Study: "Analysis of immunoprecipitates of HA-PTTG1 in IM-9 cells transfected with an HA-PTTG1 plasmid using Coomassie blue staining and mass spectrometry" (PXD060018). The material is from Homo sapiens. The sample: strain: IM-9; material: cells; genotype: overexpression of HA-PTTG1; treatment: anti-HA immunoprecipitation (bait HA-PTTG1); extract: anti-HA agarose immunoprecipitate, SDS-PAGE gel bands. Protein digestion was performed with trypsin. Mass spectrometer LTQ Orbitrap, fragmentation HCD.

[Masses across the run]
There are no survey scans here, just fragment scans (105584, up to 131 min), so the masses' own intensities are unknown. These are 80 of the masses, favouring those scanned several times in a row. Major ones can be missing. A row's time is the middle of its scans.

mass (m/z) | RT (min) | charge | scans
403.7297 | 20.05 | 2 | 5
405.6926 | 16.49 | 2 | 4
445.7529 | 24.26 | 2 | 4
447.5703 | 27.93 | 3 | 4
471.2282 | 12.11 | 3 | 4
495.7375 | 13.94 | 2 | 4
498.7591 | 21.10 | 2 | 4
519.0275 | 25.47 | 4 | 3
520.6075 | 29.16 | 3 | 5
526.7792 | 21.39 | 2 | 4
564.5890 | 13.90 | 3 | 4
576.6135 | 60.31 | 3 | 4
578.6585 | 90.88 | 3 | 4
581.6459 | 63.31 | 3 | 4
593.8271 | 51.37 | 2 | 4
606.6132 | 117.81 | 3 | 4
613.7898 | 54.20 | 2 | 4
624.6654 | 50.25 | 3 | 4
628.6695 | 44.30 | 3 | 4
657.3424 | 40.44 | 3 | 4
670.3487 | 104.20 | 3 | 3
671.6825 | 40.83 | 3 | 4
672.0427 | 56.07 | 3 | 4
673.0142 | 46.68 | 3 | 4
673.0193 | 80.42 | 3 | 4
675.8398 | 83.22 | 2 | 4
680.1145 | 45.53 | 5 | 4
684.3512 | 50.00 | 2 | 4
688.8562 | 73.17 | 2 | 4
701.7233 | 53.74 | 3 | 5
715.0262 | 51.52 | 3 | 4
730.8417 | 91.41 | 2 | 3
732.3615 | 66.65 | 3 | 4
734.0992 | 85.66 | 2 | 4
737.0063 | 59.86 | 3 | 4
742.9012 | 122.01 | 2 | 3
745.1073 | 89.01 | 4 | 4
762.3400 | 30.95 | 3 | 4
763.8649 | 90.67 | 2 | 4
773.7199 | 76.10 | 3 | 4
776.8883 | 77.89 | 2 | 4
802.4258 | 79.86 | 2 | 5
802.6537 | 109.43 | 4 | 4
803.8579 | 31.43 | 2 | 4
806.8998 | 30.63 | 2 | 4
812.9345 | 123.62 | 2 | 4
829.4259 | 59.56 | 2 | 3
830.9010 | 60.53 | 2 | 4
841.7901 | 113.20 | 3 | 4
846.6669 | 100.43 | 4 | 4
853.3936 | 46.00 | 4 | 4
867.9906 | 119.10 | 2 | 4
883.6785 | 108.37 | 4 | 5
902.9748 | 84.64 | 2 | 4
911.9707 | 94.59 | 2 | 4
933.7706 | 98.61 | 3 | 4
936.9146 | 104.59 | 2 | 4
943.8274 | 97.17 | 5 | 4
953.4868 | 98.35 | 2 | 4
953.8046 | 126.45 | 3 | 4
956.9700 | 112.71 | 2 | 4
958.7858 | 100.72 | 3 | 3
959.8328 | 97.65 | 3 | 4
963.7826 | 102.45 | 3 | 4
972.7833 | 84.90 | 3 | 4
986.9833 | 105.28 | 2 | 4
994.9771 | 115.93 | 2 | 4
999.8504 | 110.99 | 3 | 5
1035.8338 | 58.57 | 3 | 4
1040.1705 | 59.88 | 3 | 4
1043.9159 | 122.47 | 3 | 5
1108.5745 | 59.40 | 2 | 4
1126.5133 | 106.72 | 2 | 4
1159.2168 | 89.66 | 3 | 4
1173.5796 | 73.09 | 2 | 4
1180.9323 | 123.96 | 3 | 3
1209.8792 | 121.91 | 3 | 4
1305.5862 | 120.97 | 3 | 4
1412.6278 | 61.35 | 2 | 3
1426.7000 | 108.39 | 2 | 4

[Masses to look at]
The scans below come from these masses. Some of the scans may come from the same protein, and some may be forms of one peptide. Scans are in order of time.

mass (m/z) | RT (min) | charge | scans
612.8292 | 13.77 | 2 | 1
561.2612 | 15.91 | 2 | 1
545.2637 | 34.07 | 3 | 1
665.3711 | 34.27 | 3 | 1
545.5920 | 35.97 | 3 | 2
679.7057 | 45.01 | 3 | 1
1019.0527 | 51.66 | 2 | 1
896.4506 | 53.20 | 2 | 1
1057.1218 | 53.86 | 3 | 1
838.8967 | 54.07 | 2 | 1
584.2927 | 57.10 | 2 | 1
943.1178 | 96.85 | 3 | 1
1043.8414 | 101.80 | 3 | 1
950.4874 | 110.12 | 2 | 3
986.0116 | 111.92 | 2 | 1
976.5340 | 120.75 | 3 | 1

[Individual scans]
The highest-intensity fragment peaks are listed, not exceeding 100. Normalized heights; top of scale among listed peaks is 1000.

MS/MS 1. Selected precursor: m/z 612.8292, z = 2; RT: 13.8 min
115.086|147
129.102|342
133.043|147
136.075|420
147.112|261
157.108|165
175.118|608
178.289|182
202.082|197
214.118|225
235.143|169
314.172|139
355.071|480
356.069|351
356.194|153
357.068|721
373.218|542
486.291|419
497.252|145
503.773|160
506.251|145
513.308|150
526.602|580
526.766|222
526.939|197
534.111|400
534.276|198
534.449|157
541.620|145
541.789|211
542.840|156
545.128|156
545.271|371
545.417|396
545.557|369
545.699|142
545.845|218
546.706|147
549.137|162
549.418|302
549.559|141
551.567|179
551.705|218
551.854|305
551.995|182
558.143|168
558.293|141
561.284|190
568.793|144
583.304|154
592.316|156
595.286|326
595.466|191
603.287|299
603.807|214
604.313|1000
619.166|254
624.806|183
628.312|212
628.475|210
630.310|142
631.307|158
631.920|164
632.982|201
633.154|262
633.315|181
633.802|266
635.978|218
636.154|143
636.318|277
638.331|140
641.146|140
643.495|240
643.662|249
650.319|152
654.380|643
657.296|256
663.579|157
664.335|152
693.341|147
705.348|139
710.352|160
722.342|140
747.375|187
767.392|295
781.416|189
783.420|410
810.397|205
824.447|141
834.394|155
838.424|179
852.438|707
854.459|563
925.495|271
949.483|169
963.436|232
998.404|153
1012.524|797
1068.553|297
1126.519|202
Proposed sequence: RMVAPPAEPTR
Confidence: 50%
Alternatives: other (confidence 50%)
From: LIM domain-binding protein 1 (LDB1, Q86U70) (or a close relative), if the peptide is right
Labelled peaks:
y1-H2O: 157.108
y1: 175.118
y3-NH3: 356.194
y3: 373.218
prec-NH3++: 604.313
y7: 767.392
a8: 824.447
b8: 852.438
b9: 949.483
y10: 1068.553

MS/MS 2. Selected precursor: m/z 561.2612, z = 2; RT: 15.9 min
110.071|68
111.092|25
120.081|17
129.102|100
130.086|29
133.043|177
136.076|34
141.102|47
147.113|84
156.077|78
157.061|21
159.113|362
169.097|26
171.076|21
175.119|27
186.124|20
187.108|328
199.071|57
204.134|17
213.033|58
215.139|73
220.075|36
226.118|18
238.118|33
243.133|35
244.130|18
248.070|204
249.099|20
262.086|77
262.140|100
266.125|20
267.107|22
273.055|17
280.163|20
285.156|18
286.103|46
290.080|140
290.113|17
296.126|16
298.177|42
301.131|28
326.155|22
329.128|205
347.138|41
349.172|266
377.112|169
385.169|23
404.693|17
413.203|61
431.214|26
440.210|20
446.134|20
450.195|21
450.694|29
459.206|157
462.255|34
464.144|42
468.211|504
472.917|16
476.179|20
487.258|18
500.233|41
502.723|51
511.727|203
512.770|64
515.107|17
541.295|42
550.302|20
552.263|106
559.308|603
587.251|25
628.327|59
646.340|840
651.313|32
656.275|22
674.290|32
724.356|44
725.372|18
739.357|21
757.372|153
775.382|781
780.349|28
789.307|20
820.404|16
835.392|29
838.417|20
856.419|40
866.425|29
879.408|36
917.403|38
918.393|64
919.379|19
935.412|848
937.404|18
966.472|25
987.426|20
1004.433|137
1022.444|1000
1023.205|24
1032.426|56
Proposed sequence: VSC(cam)ESPLSDK
Confidence: 99%
Labelled peaks:
y1-H2O: 129.102
y1-NH3: 130.086
imm(C(cam)): 133.043
y1: 147.113
a2: 159.113
b2-H2O: 169.097
b2: 187.108
SC(cam)-CO internal: 220.075
y2-H2O: 244.130
SC(cam) internal: 248.070
C(cam)E-CO internal: 262.086
y2: 262.140
SPL-H2O internal: 280.163
C(cam)E internal: 290.080
SPL internal: 298.177
b3-H2O: 329.128
b3: 347.138
y3: 349.172
SC(cam)E internal: 377.112
PLSD internal: 413.203
y8-H2O++: 459.206
y4: 462.255
SC(cam)ES internal: 464.144
y8++: 468.211
b4: 476.179
y9-H2O++: 502.723
y9++: 511.727
y5-H2O: 541.295
y5: 559.308
y6-H2O: 628.327
y6: 646.340
y7-H2O: 757.372
y7: 775.382
y8-H2O: 917.403
y8-NH3: 918.393
y8: 935.412
y9-H2O: 1004.433
y9: 1022.444

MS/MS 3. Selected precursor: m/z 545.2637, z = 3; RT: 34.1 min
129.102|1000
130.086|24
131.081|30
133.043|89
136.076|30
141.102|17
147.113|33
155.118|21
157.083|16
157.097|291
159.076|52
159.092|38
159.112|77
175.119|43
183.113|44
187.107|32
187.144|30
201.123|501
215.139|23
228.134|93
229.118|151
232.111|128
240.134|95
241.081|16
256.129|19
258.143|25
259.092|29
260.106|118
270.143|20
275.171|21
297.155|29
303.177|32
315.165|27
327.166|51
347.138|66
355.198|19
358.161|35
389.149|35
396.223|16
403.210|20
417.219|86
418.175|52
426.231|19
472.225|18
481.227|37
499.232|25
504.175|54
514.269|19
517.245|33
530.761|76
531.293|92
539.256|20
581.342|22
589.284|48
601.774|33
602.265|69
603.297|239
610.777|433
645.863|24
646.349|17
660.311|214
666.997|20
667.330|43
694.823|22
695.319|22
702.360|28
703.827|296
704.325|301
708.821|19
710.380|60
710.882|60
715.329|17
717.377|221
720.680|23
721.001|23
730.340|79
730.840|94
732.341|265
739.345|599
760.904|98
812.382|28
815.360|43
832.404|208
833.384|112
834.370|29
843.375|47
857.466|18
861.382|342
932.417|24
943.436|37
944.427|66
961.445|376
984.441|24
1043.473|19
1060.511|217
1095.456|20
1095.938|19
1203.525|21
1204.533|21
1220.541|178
Proposed sequence: GVASVC(cam)VEDWNNRK
Confidence: 99%
Labelled peaks:
a2: 129.102
y1-NH3: 130.086
AS-CO internal: 131.081
imm(C(cam)): 133.043
y1: 147.113
b2: 157.097
AS internal: 159.076
imm(W): 159.092
SV-CO internal: 159.112
SV internal: 187.107
b3: 228.134
VC(cam)-CO internal: 232.111
VAS-H2O internal: 240.134
VAS internal: 258.143
VC(cam) internal: 260.106
b4-H2O: 297.155
b4: 315.165
SVC(cam) internal: 347.138
C(cam)VE internal: 389.149
b5-H2O: 396.223
ASVC(cam) internal: 418.175
y7-H2O++: 472.225
y7++: 481.227
C(cam)VED internal: 504.175
y4-NH3: 514.269
y8++: 530.761
y4: 531.293
prec-H2O+++: 539.256
y9-H2O++: 601.774
y9-NH3++: 602.265
y9++: 610.777
y10++: 660.311
y11-H2O++: 694.823
y11-NH3++: 695.319
y11++: 703.827
y11++ 13C: 704.325
y5: 717.377
y12-H2O++: 730.340
y12-H2O++ 13C: 730.840
y12++: 739.345
y6: 832.404
y7-H2O: 943.436
y7-NH3: 944.427
y7: 961.445
y8: 1060.511
y9-NH3: 1203.525
y9-NH3 13C: 1204.533
y9: 1220.541
Likely also present: DLEEWNQR/2 at m/z 545.25, with y1 175.119, b2 229.118, y2 303.177, b3 358.161, y3 417.219, y4 603.297, y5 732.341, y6 861.382

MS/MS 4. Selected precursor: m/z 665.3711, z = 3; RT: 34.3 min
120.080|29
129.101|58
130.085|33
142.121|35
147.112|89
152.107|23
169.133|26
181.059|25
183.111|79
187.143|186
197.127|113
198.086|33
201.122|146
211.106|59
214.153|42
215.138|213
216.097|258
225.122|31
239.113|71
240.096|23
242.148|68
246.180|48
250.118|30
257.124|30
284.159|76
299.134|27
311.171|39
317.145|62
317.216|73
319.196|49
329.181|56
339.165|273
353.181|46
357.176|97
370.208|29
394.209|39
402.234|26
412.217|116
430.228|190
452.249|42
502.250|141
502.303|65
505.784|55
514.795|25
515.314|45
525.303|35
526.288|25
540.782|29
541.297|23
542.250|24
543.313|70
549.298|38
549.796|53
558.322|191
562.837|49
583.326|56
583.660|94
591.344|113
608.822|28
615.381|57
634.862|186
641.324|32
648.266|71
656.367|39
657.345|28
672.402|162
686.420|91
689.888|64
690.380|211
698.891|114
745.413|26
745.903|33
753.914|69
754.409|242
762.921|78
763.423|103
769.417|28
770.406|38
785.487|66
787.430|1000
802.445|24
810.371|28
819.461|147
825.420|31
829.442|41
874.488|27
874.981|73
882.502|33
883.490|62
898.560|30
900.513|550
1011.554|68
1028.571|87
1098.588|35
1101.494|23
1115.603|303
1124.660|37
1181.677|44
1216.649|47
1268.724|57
Proposed sequence: EVQLQQSGPELVKPGASVK
Confidence: 99%
Labelled peaks:
y1-H2O: 129.101
y1-NH3: 130.085
y1: 147.112
QS-H2O internal: 198.086
a2: 201.122
b2-H2O: 211.106
QL-CO internal: 214.153
QS internal: 216.097
QL internal: 242.148
y2: 246.180
QQ internal: 257.124
a3: 329.181
b3-H2O: 339.165
b3: 357.176
QLQ internal: 370.208
PGASV internal: 412.217
b4-H2O: 452.249
y6-NH3: 541.297
y6: 558.322
y11++: 562.837
y12++: 591.344
y13++: 634.862
y7: 686.420
y14-H2O++: 689.888
y14-NH3++: 690.380
y14++: 698.891
y15-H2O++: 753.914
y15-NH3++: 754.409
y15++: 762.921
y15++ 13C: 763.423
y8: 785.487
y16++: 819.461
y17-H2O++: 874.488
y17-NH3++: 874.981
y17++: 883.490
y9: 898.560
y11: 1124.660
y12: 1181.677
y13: 1268.724

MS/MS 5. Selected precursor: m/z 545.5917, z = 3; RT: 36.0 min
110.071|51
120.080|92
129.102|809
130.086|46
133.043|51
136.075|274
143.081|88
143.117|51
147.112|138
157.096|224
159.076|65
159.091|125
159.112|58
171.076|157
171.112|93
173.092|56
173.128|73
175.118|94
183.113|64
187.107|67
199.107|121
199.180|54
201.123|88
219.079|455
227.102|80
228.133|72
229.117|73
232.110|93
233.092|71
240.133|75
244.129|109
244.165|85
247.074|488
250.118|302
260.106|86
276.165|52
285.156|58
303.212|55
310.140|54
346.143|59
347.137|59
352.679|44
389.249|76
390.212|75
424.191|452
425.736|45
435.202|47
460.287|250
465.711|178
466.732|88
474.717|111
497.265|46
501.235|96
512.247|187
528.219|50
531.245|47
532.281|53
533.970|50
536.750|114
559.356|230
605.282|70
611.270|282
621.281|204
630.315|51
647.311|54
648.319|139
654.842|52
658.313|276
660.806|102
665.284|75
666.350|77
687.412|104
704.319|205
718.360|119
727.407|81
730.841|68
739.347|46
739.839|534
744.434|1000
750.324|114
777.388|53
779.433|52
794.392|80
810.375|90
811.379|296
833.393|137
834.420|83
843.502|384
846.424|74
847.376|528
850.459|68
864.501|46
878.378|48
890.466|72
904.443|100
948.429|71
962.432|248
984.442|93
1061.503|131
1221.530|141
Against scan 3, this peptide measures about 0.98 Da heavier. The peaks in common include scan 3's b2, b3 and y1. Shifted by that mass: scan 3's y4 to 532.281, y5 to 718.360, y6 to 833.393, y7 to 962.432, y8 to 1061.503.
Proposed sequence: GVASVC(cam)VEDWNN(deam)RK
Confidence: 80%
Alternatives: GVASVC(cam)VEDWN(deam)NRK (confidence 20%)
Labelled peaks under the best match:
a2: 129.102
y1-NH3: 130.086
imm(C(cam)): 133.043
y1: 147.112
b2: 157.096
imm(W): 159.091
b3: 228.133
y2: 303.212
SVC(cam) internal: 347.137
y8++: 531.245
y4: 532.281
y9++: 611.270
y10++: 660.806
y11++: 704.319
y5: 718.360
y12-H2O++: 730.841
y12++: 739.839
y6: 833.393
y7: 962.432
y8: 1061.503
y9: 1221.530

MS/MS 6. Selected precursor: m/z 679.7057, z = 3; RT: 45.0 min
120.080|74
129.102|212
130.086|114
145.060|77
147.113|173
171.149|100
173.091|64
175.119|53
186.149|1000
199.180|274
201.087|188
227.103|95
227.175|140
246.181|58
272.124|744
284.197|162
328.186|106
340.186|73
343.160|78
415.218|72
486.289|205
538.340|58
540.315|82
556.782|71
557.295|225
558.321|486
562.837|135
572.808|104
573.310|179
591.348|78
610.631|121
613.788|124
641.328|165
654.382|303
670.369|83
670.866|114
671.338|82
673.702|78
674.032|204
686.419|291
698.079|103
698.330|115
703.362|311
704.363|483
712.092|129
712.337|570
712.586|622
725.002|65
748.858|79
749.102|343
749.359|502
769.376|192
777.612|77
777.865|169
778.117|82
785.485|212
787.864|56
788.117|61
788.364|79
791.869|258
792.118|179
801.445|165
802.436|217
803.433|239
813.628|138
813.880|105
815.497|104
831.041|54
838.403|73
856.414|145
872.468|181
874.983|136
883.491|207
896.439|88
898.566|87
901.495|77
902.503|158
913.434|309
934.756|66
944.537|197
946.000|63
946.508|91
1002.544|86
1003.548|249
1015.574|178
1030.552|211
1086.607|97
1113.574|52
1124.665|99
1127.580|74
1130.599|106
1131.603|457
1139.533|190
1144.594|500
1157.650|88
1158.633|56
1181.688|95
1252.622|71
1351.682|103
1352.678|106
Against scan 4, the neutral mass is about 43.00 Da heavier. The peaks in common include scan 4's y7, y8, y9, y11, y11++, y12, y12++ and y17++.
Proposed sequence: (carb)-EVQLQQSGPELVKPGASVK
Confidence: 90%
Labelled peaks:
y1-H2O: 129.102
y1-NH3: 130.086
a1: 145.060
y1: 147.113
y2: 246.181
b2: 272.124
PEL internal: 340.186
y6-H2O: 540.315
y6: 558.321
y11++: 562.837
y12++: 591.348
b5: 641.328
prec-H2O+++: 673.702
prec-NH3+++: 674.032
y7: 686.419
b6: 769.376
y8: 785.485
b7-H2O: 838.403
b7: 856.414
y17-NH3++: 874.983
y17++: 883.491
y9: 898.566
b8: 913.434
b18++: 946.000
b18++ 13C: 946.508
y11: 1124.665
b10: 1139.533
y12: 1181.688
b11: 1252.622
b12: 1351.682
b12 13C: 1352.678

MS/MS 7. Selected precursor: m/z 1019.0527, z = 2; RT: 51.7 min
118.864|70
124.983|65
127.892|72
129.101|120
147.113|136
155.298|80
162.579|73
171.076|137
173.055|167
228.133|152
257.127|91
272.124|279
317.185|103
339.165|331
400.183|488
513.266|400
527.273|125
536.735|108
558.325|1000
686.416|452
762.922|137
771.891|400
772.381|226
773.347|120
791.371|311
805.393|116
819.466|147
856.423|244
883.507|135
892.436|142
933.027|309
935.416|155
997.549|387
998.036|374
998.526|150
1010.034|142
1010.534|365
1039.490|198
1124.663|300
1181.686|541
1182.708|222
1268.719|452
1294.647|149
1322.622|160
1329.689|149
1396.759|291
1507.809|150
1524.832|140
The same neutral mass as scan 6, at another charge, but 7 min later. The peaks in common include that scan's b2, b7, y1, y6, y7, y11 and y12.
Proposed sequence: (carb)-EVQLQQSGPELVKPGASVK
Confidence: 90%
Labelled peaks:
y1-H2O: 129.101
y1: 147.113
b1: 173.055
VQ internal: 228.133
b2: 272.124
b3: 400.183
b4: 513.266
y6: 558.325
y7: 686.416
y15++: 762.922
y16++: 819.466
b7: 856.423
y18++: 933.027
prec-NH3++: 1010.534
y11: 1124.663
y12: 1181.686
y13: 1268.719
y15-NH3: 1507.809
y15: 1524.832

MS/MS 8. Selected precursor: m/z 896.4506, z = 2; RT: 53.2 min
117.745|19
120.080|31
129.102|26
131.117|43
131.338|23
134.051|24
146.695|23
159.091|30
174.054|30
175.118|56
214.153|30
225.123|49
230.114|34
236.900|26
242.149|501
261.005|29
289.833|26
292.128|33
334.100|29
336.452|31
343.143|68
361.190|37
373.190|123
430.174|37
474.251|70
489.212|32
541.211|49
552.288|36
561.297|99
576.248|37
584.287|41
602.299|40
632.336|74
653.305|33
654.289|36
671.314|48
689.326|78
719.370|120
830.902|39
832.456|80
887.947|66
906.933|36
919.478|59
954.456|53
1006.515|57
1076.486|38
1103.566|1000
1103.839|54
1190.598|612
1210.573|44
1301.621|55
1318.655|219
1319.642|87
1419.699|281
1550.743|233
Proposed sequence: IQMTQSPSSLSASLGER
Confidence: 99%
Labelled peaks:
y1: 175.118
a2: 214.153
b2-NH3: 225.123
TQ internal: 230.114
b2: 242.149
b3: 373.190
QMTQ internal: 489.212
y11++: 552.288
y5: 561.297
b5-H2O: 584.287
b5: 602.299
y6: 632.336
b6-H2O: 671.314
b6: 689.326
y7: 719.370
y16-H2O++: 830.902
y8: 832.456
y9: 919.478
y10: 1006.515
y11: 1103.566
y12: 1190.598
y14: 1419.699
y15: 1550.743

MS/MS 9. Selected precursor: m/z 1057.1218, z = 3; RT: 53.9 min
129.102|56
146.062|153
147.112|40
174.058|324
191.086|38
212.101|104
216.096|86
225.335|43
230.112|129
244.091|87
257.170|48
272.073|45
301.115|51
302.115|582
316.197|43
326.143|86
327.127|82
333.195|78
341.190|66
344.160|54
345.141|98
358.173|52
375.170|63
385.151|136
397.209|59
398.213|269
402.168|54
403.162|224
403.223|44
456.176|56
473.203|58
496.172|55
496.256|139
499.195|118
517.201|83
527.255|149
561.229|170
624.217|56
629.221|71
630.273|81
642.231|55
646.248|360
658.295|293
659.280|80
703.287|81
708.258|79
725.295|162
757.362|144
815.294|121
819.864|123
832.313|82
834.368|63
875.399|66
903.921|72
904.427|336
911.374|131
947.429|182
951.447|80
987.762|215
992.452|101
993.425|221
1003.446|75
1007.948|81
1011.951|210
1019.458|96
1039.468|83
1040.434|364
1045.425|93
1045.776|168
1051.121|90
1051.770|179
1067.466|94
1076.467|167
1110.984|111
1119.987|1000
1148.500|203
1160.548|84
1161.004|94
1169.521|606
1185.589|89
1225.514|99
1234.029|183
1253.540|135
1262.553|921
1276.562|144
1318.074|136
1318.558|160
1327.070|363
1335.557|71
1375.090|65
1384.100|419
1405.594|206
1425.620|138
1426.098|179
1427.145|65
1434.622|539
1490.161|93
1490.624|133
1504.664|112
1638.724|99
Proposed sequence: (ac)-MQTNEGEVSEESSSKVEQEDFVMEGHGK
Confidence: 99%
From: Isoform 3 of Trinucleotide repeat-containing gene 6B protein (TNRC6B, Q9UPQ9-2)
Labelled peaks:
y1-H2O: 129.102
a1: 146.062
y1: 147.112
b1: 174.058
QT-H2O internal: 212.101
TN internal: 216.096
QT internal: 230.112
NE internal: 244.091
NEG internal: 301.115
b2: 302.115
TNE-H2O internal: 327.127
y3: 341.190
TNE internal: 345.141
a3: 375.170
b3-H2O: 385.151
y4: 398.213
b3: 403.162
b4-H2O: 499.195
b4: 517.201
y5: 527.255
b5-NH3: 629.221
y11-NH3++: 630.273
b5: 646.248
y6: 658.295
y7: 757.362
b7-NH3: 815.294
b7: 832.313
y16++: 903.921
y8: 904.427
y17++: 947.429
y18-NH3++: 1003.446
y18++: 1011.951
y9: 1019.458
prec-H2O+++: 1051.121
y19-H2O++: 1067.466
y19++: 1076.467
y20-H2O++: 1110.984
y20++: 1119.987
y10: 1148.500
y21-NH3++: 1161.004
y21++: 1169.521
y22-NH3++: 1225.514
y22++: 1234.029
y23-H2O++: 1253.540
y23++: 1262.553
y11: 1276.562
y24-H2O++: 1318.074
y24-NH3++: 1318.558
y24++: 1327.070
y25-H2O++: 1375.090
y25++: 1384.100
y12: 1405.594
y26-H2O++: 1425.620
y26-NH3++: 1426.098
y26++: 1434.622
y13: 1504.664

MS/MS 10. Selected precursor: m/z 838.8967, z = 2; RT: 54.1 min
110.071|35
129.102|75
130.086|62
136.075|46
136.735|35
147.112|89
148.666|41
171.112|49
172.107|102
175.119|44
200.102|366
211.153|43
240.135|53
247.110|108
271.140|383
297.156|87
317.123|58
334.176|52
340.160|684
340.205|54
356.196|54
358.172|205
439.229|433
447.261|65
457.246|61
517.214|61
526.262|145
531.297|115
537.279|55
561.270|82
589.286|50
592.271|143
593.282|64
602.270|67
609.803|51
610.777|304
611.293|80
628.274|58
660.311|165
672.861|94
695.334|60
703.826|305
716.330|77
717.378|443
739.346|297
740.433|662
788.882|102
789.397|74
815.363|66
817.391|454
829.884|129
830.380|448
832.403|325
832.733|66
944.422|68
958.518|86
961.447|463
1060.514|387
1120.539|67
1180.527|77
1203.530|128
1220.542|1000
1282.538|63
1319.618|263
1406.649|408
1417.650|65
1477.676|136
Relative to scan 3, this peptide measures about 43.01 Da heavier. Recurring here: that scan's y6, y7, y8, y9, y9++, y10++, y11++ and y12++. Moved by the same mass: that scan's b2 to 200.102, b3 to 271.140, b4 to 358.172.
Proposed sequence: (carb)-GVASVC(cam)VEDWNNRK
Confidence: 90%
Labelled peaks:
y1-H2O: 129.102
y1-NH3: 130.086
y1: 147.112
VA internal: 171.112
a2: 172.107
b2: 200.102
b3: 271.140
b4-H2O: 340.160
b4: 358.172
b5-H2O: 439.229
b5: 457.246
y4: 531.297
y9-NH3++: 602.270
y9++: 610.777
y10++: 660.311
y11++: 703.826
b7: 716.330
y5: 717.378
y12++: 739.346
y13++: 788.882
prec-H2O++: 829.884
prec-NH3++: 830.380
y6: 832.403
y7-NH3: 944.422
y7: 961.447
y8: 1060.514
y9-NH3: 1203.530
y9: 1220.542
y10: 1319.618
y11: 1406.649
y12: 1477.676

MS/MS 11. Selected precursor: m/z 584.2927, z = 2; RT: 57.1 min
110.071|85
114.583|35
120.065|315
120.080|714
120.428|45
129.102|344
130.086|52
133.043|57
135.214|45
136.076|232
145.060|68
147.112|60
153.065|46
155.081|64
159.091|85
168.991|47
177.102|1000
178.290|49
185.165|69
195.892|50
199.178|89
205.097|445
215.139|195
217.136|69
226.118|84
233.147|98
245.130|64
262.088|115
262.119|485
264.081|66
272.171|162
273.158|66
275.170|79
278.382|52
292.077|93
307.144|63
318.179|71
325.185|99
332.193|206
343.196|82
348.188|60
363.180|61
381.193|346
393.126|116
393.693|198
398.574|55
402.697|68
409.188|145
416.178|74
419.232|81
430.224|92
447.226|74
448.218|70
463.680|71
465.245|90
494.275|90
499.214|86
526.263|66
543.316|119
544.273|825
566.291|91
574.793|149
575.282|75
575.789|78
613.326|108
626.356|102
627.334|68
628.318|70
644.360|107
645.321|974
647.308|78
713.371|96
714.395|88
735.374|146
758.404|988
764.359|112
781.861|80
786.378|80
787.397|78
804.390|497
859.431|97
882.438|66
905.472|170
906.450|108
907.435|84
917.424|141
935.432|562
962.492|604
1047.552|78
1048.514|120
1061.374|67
Proposed sequence: DKVSLTC(cam)MIT
Confidence: 98%
Labelled peaks:
y1: 120.065
imm(C(cam)): 133.043
y2-H2O: 215.139
b2-H2O: 226.118
y2: 233.147
b3-H2O: 325.185
b3: 343.196
TC(cam)M internal: 393.126
b7-H2O++: 393.693
b7++: 402.697
b4: 430.224
b5: 543.316
prec-H2O++: 575.282
prec-H2O++ 13C: 575.789
b6-H2O: 626.356
b6-NH3: 627.334
b6: 644.360
b7-H2O: 786.378
b7: 804.390
y8-H2O: 906.450
a8: 907.435
b8-H2O: 917.424
b8: 935.432
b9: 1048.514

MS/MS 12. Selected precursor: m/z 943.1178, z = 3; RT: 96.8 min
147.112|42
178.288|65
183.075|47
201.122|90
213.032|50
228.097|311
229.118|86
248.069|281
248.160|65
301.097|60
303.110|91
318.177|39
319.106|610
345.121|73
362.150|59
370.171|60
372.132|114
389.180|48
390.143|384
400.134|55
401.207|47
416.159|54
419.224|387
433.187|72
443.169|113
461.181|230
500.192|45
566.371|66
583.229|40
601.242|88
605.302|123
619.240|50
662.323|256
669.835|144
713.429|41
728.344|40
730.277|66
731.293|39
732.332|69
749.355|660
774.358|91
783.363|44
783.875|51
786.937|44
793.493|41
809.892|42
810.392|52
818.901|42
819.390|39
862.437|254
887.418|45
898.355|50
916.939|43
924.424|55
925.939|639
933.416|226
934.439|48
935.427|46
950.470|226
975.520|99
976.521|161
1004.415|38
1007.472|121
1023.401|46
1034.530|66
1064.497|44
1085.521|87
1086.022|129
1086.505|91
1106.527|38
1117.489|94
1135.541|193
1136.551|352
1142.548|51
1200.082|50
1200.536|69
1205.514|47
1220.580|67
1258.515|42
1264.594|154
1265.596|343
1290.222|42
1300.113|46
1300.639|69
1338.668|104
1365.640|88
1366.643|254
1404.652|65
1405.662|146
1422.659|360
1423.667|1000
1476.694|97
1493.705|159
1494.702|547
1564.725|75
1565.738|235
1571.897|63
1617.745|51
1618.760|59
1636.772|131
Proposed sequence: VEAEDLGIYFC(cam)SQTTHVPP(ox)TFGGGTK
Confidence: 20%
Alternatives: VEAEDLGIYFC(cam)SQTTHVP(ox)PTFGGGTK (confidence 20%); other (confidence 60%)
Labelled peaks under the best match:
y1: 147.112
a2: 201.122
b2: 229.118
y2: 248.160
y5-H2O: 401.207
y5: 419.224
y10: 976.521
y20++: 1086.022
y21++: 1142.548
y22++: 1200.082
y23++: 1264.594
y24++: 1300.113

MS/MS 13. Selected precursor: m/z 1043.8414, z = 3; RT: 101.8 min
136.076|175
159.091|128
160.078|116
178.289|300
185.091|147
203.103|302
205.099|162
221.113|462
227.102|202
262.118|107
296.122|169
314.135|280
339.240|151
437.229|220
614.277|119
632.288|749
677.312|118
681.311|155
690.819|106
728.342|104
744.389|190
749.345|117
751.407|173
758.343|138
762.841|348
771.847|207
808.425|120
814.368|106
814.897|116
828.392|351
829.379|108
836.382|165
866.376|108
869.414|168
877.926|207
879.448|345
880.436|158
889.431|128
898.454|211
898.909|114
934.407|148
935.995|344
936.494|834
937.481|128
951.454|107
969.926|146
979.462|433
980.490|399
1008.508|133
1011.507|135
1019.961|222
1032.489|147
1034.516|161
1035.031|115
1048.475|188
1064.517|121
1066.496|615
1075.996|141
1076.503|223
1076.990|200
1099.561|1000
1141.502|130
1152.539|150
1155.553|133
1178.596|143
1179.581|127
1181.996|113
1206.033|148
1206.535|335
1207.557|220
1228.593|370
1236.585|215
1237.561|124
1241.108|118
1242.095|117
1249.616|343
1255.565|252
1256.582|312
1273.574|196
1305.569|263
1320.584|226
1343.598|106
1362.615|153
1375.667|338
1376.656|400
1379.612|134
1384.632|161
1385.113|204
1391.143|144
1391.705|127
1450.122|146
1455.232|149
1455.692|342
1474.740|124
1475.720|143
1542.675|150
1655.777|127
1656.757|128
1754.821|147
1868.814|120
Proposed sequence: WLHGNEELSPESYLVFEPLKEPGEGATT
Confidence: 99%
Labelled peaks:
imm(Y): 136.076
imm(W): 159.091
y2-H2O: 203.103
y2: 221.113
SPE-H2O internal: 296.122
SPE internal: 314.135
PLK internal: 339.240
b3: 437.229
y7-H2O: 614.277
y7: 632.288
b12-H2O++: 681.311
b13-H2O++: 762.841
b13++: 771.847
b14++: 828.392
b7: 866.376
b15-NH3++: 869.414
b15++: 877.926
y9: 889.431
b16++: 951.454
b8: 979.462
b9-H2O: 1048.475
b18++: 1064.517
b9: 1066.496
y11: 1099.561
y12: 1228.593
b21-NH3++: 1241.108
b21++: 1249.616
b12-NH3: 1362.615
y13: 1375.667
b12: 1379.612
y14: 1474.740
b13: 1542.675
b14: 1655.777
b15: 1754.821

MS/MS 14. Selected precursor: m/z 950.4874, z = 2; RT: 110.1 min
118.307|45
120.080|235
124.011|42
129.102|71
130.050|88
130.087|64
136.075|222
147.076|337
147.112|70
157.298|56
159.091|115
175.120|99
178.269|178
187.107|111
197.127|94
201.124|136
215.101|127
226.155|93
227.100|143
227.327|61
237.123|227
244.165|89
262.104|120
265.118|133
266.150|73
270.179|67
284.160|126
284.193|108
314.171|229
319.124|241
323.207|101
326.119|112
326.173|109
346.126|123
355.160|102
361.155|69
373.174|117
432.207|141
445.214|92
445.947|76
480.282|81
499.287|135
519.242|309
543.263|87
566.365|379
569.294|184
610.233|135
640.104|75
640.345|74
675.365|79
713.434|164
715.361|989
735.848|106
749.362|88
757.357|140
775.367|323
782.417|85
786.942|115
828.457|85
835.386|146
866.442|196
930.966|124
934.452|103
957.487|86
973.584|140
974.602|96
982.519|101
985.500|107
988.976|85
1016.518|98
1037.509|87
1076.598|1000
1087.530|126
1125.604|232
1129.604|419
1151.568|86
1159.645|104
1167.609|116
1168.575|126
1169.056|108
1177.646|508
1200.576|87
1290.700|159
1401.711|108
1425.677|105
Proposed sequence: DVVMTQTPLSLPVSLGDQ
Confidence: 99%
Labelled peaks:
y1-NH3: 130.050
y1: 147.076
a2: 187.107
b2: 215.101
y2: 262.104
PVS-H2O internal: 266.150
PVS internal: 284.160
b3: 314.171
y3: 319.124
MTQ internal: 361.155
SLGD internal: 373.174
y4: 432.207
b4: 445.214
y5: 519.242
PVSLGD internal: 569.294
y7: 715.361
b7-H2O: 757.357
b7: 775.367
y8: 828.457
b9: 985.500
y11: 1125.604
b11-H2O: 1167.609
b11-NH3: 1168.575

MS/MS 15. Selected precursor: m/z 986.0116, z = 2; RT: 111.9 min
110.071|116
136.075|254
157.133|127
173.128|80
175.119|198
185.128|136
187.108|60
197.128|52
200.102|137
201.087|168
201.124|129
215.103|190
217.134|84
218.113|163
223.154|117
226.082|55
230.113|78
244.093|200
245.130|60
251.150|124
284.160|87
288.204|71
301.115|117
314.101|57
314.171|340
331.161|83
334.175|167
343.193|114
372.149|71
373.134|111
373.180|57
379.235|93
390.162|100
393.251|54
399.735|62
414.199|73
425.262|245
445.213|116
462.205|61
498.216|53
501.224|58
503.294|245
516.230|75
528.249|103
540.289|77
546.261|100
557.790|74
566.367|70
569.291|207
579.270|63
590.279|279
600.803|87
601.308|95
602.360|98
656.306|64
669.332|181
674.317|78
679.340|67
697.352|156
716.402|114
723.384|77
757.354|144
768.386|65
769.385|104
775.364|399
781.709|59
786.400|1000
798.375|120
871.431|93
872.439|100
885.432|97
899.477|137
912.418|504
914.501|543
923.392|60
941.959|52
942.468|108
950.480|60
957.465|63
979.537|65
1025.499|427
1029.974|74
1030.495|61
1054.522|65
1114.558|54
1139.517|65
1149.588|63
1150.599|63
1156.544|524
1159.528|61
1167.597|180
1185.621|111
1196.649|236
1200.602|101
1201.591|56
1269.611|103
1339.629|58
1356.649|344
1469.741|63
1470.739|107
Compared with scan 14, this peptide measures about 71.05 Da heavier. Recurring here: that scan's b2, b3, b4 and b7. Moved by the same mass: scan 14's y3 to 390.162 (y4 here), y5 to 590.279 (y6 here), y7 to 786.400 (y8 here), y11 to 1196.649 (y12 here).
Proposed sequence: DVVMTQTPLSLPVSLGDQA
Confidence: 99%
Labelled peaks:
a2: 187.108
y2-H2O: 200.102
y2-NH3: 201.087
b2: 215.103
y2: 218.113
PVS internal: 284.160
GDQ internal: 301.115
b3: 314.171
TQT internal: 331.161
y4-H2O: 372.149
y4-NH3: 373.134
y4: 390.162
LGDQ internal: 414.199
b4: 445.213
MTQT internal: 462.205
b5-H2O: 528.249
b5: 546.261
PVSLGD internal: 569.291
y6: 590.279
b6-H2O: 656.306
b6: 674.317
b7-H2O: 757.354
y8-H2O: 768.386
b7: 775.364
y8: 786.400
y9: 899.477
b10-H2O: 1054.522
b11-H2O: 1167.597
b11: 1185.621
y12: 1196.649

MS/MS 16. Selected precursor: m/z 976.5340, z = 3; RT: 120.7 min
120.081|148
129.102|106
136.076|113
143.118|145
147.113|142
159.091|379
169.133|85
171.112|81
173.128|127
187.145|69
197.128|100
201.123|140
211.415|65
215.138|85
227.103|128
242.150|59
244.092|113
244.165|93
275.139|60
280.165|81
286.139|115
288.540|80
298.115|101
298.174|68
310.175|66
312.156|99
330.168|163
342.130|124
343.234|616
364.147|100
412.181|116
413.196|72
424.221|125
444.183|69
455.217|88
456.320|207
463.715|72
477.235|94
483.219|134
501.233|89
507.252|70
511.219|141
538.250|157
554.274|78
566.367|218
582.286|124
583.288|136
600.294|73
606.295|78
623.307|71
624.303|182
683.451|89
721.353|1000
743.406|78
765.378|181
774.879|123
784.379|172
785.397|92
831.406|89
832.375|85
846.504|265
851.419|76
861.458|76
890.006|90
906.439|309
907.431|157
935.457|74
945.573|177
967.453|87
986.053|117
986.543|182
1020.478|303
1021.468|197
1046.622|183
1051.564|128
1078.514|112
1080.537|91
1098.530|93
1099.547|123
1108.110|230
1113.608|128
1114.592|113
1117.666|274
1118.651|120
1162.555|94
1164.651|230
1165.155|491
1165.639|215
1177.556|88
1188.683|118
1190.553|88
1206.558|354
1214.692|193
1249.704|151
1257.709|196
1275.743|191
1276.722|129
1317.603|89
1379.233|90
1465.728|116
Proposed sequence: AVDQSVLLMRPEAELSAATVYNLLPVK
Confidence: 99%
From: Alpha-2-macroglobulin (A2M, Q7SIH1, Bos taurus), a common contaminant
Labelled peaks:
y1-H2O: 129.102
imm(Y): 136.076
a2: 143.118
y1: 147.113
b2: 171.112
b3: 286.139
ELS-H2O internal: 312.156
ELS internal: 330.168
y3: 343.234
y4: 456.320
b5-H2O: 483.219
b5: 501.233
b6-H2O: 582.286
b6: 600.294
y6: 683.451
y7: 846.504
b16-H2O++: 861.458
y8: 945.573
y18++: 986.053
y9: 1046.622
y19++: 1051.564
y20++: 1108.110
b10: 1113.608
y10: 1117.666
y21++: 1164.651
y21++ 13C: 1165.155
y11: 1188.683
y23++: 1257.709
y12: 1275.743
y25++: 1379.233

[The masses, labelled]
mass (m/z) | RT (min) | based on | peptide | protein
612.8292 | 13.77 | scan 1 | RMVAPPAEPTR (uncertain) | LDB1 (or a close relative), if the peptide is right
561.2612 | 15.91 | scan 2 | VSC(cam)ESPLSDK | -
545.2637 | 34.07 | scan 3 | GVASVC(cam)VEDWNNRK | -
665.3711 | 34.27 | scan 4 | EVQLQQSGPELVKPGASVK | -
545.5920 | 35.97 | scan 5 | GVASVC(cam)VEDWNN(deam)RK (site uncertain) | -
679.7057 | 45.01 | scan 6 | (carb)-EVQLQQSGPELVKPGASVK | -
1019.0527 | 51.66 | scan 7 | (carb)-EVQLQQSGPELVKPGASVK | -
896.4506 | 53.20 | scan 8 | IQMTQSPSSLSASLGER | -
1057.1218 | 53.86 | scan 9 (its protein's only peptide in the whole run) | (ac)-MQTNEGEVSEESSSKVEQEDFVMEGHGK | TNRC6B (rests on one peptide)
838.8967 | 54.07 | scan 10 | (carb)-GVASVC(cam)VEDWNNRK | -
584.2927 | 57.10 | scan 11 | DKVSLTC(cam)MIT | -
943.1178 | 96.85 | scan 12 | VEAEDLGIYFC(cam)SQTTHVPP(ox)TFGGGTK (only a guess) | -
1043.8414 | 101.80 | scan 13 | WLHGNEELSPESYLVFEPLKEPGEGATT | -
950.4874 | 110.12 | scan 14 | DVVMTQTPLSLPVSLGDQ | -
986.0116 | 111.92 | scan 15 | DVVMTQTPLSLPVSLGDQA | -
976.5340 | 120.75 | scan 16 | AVDQSVLLMRPEAELSAATVYNLLPVK | A2M of Bos taurus, a contaminant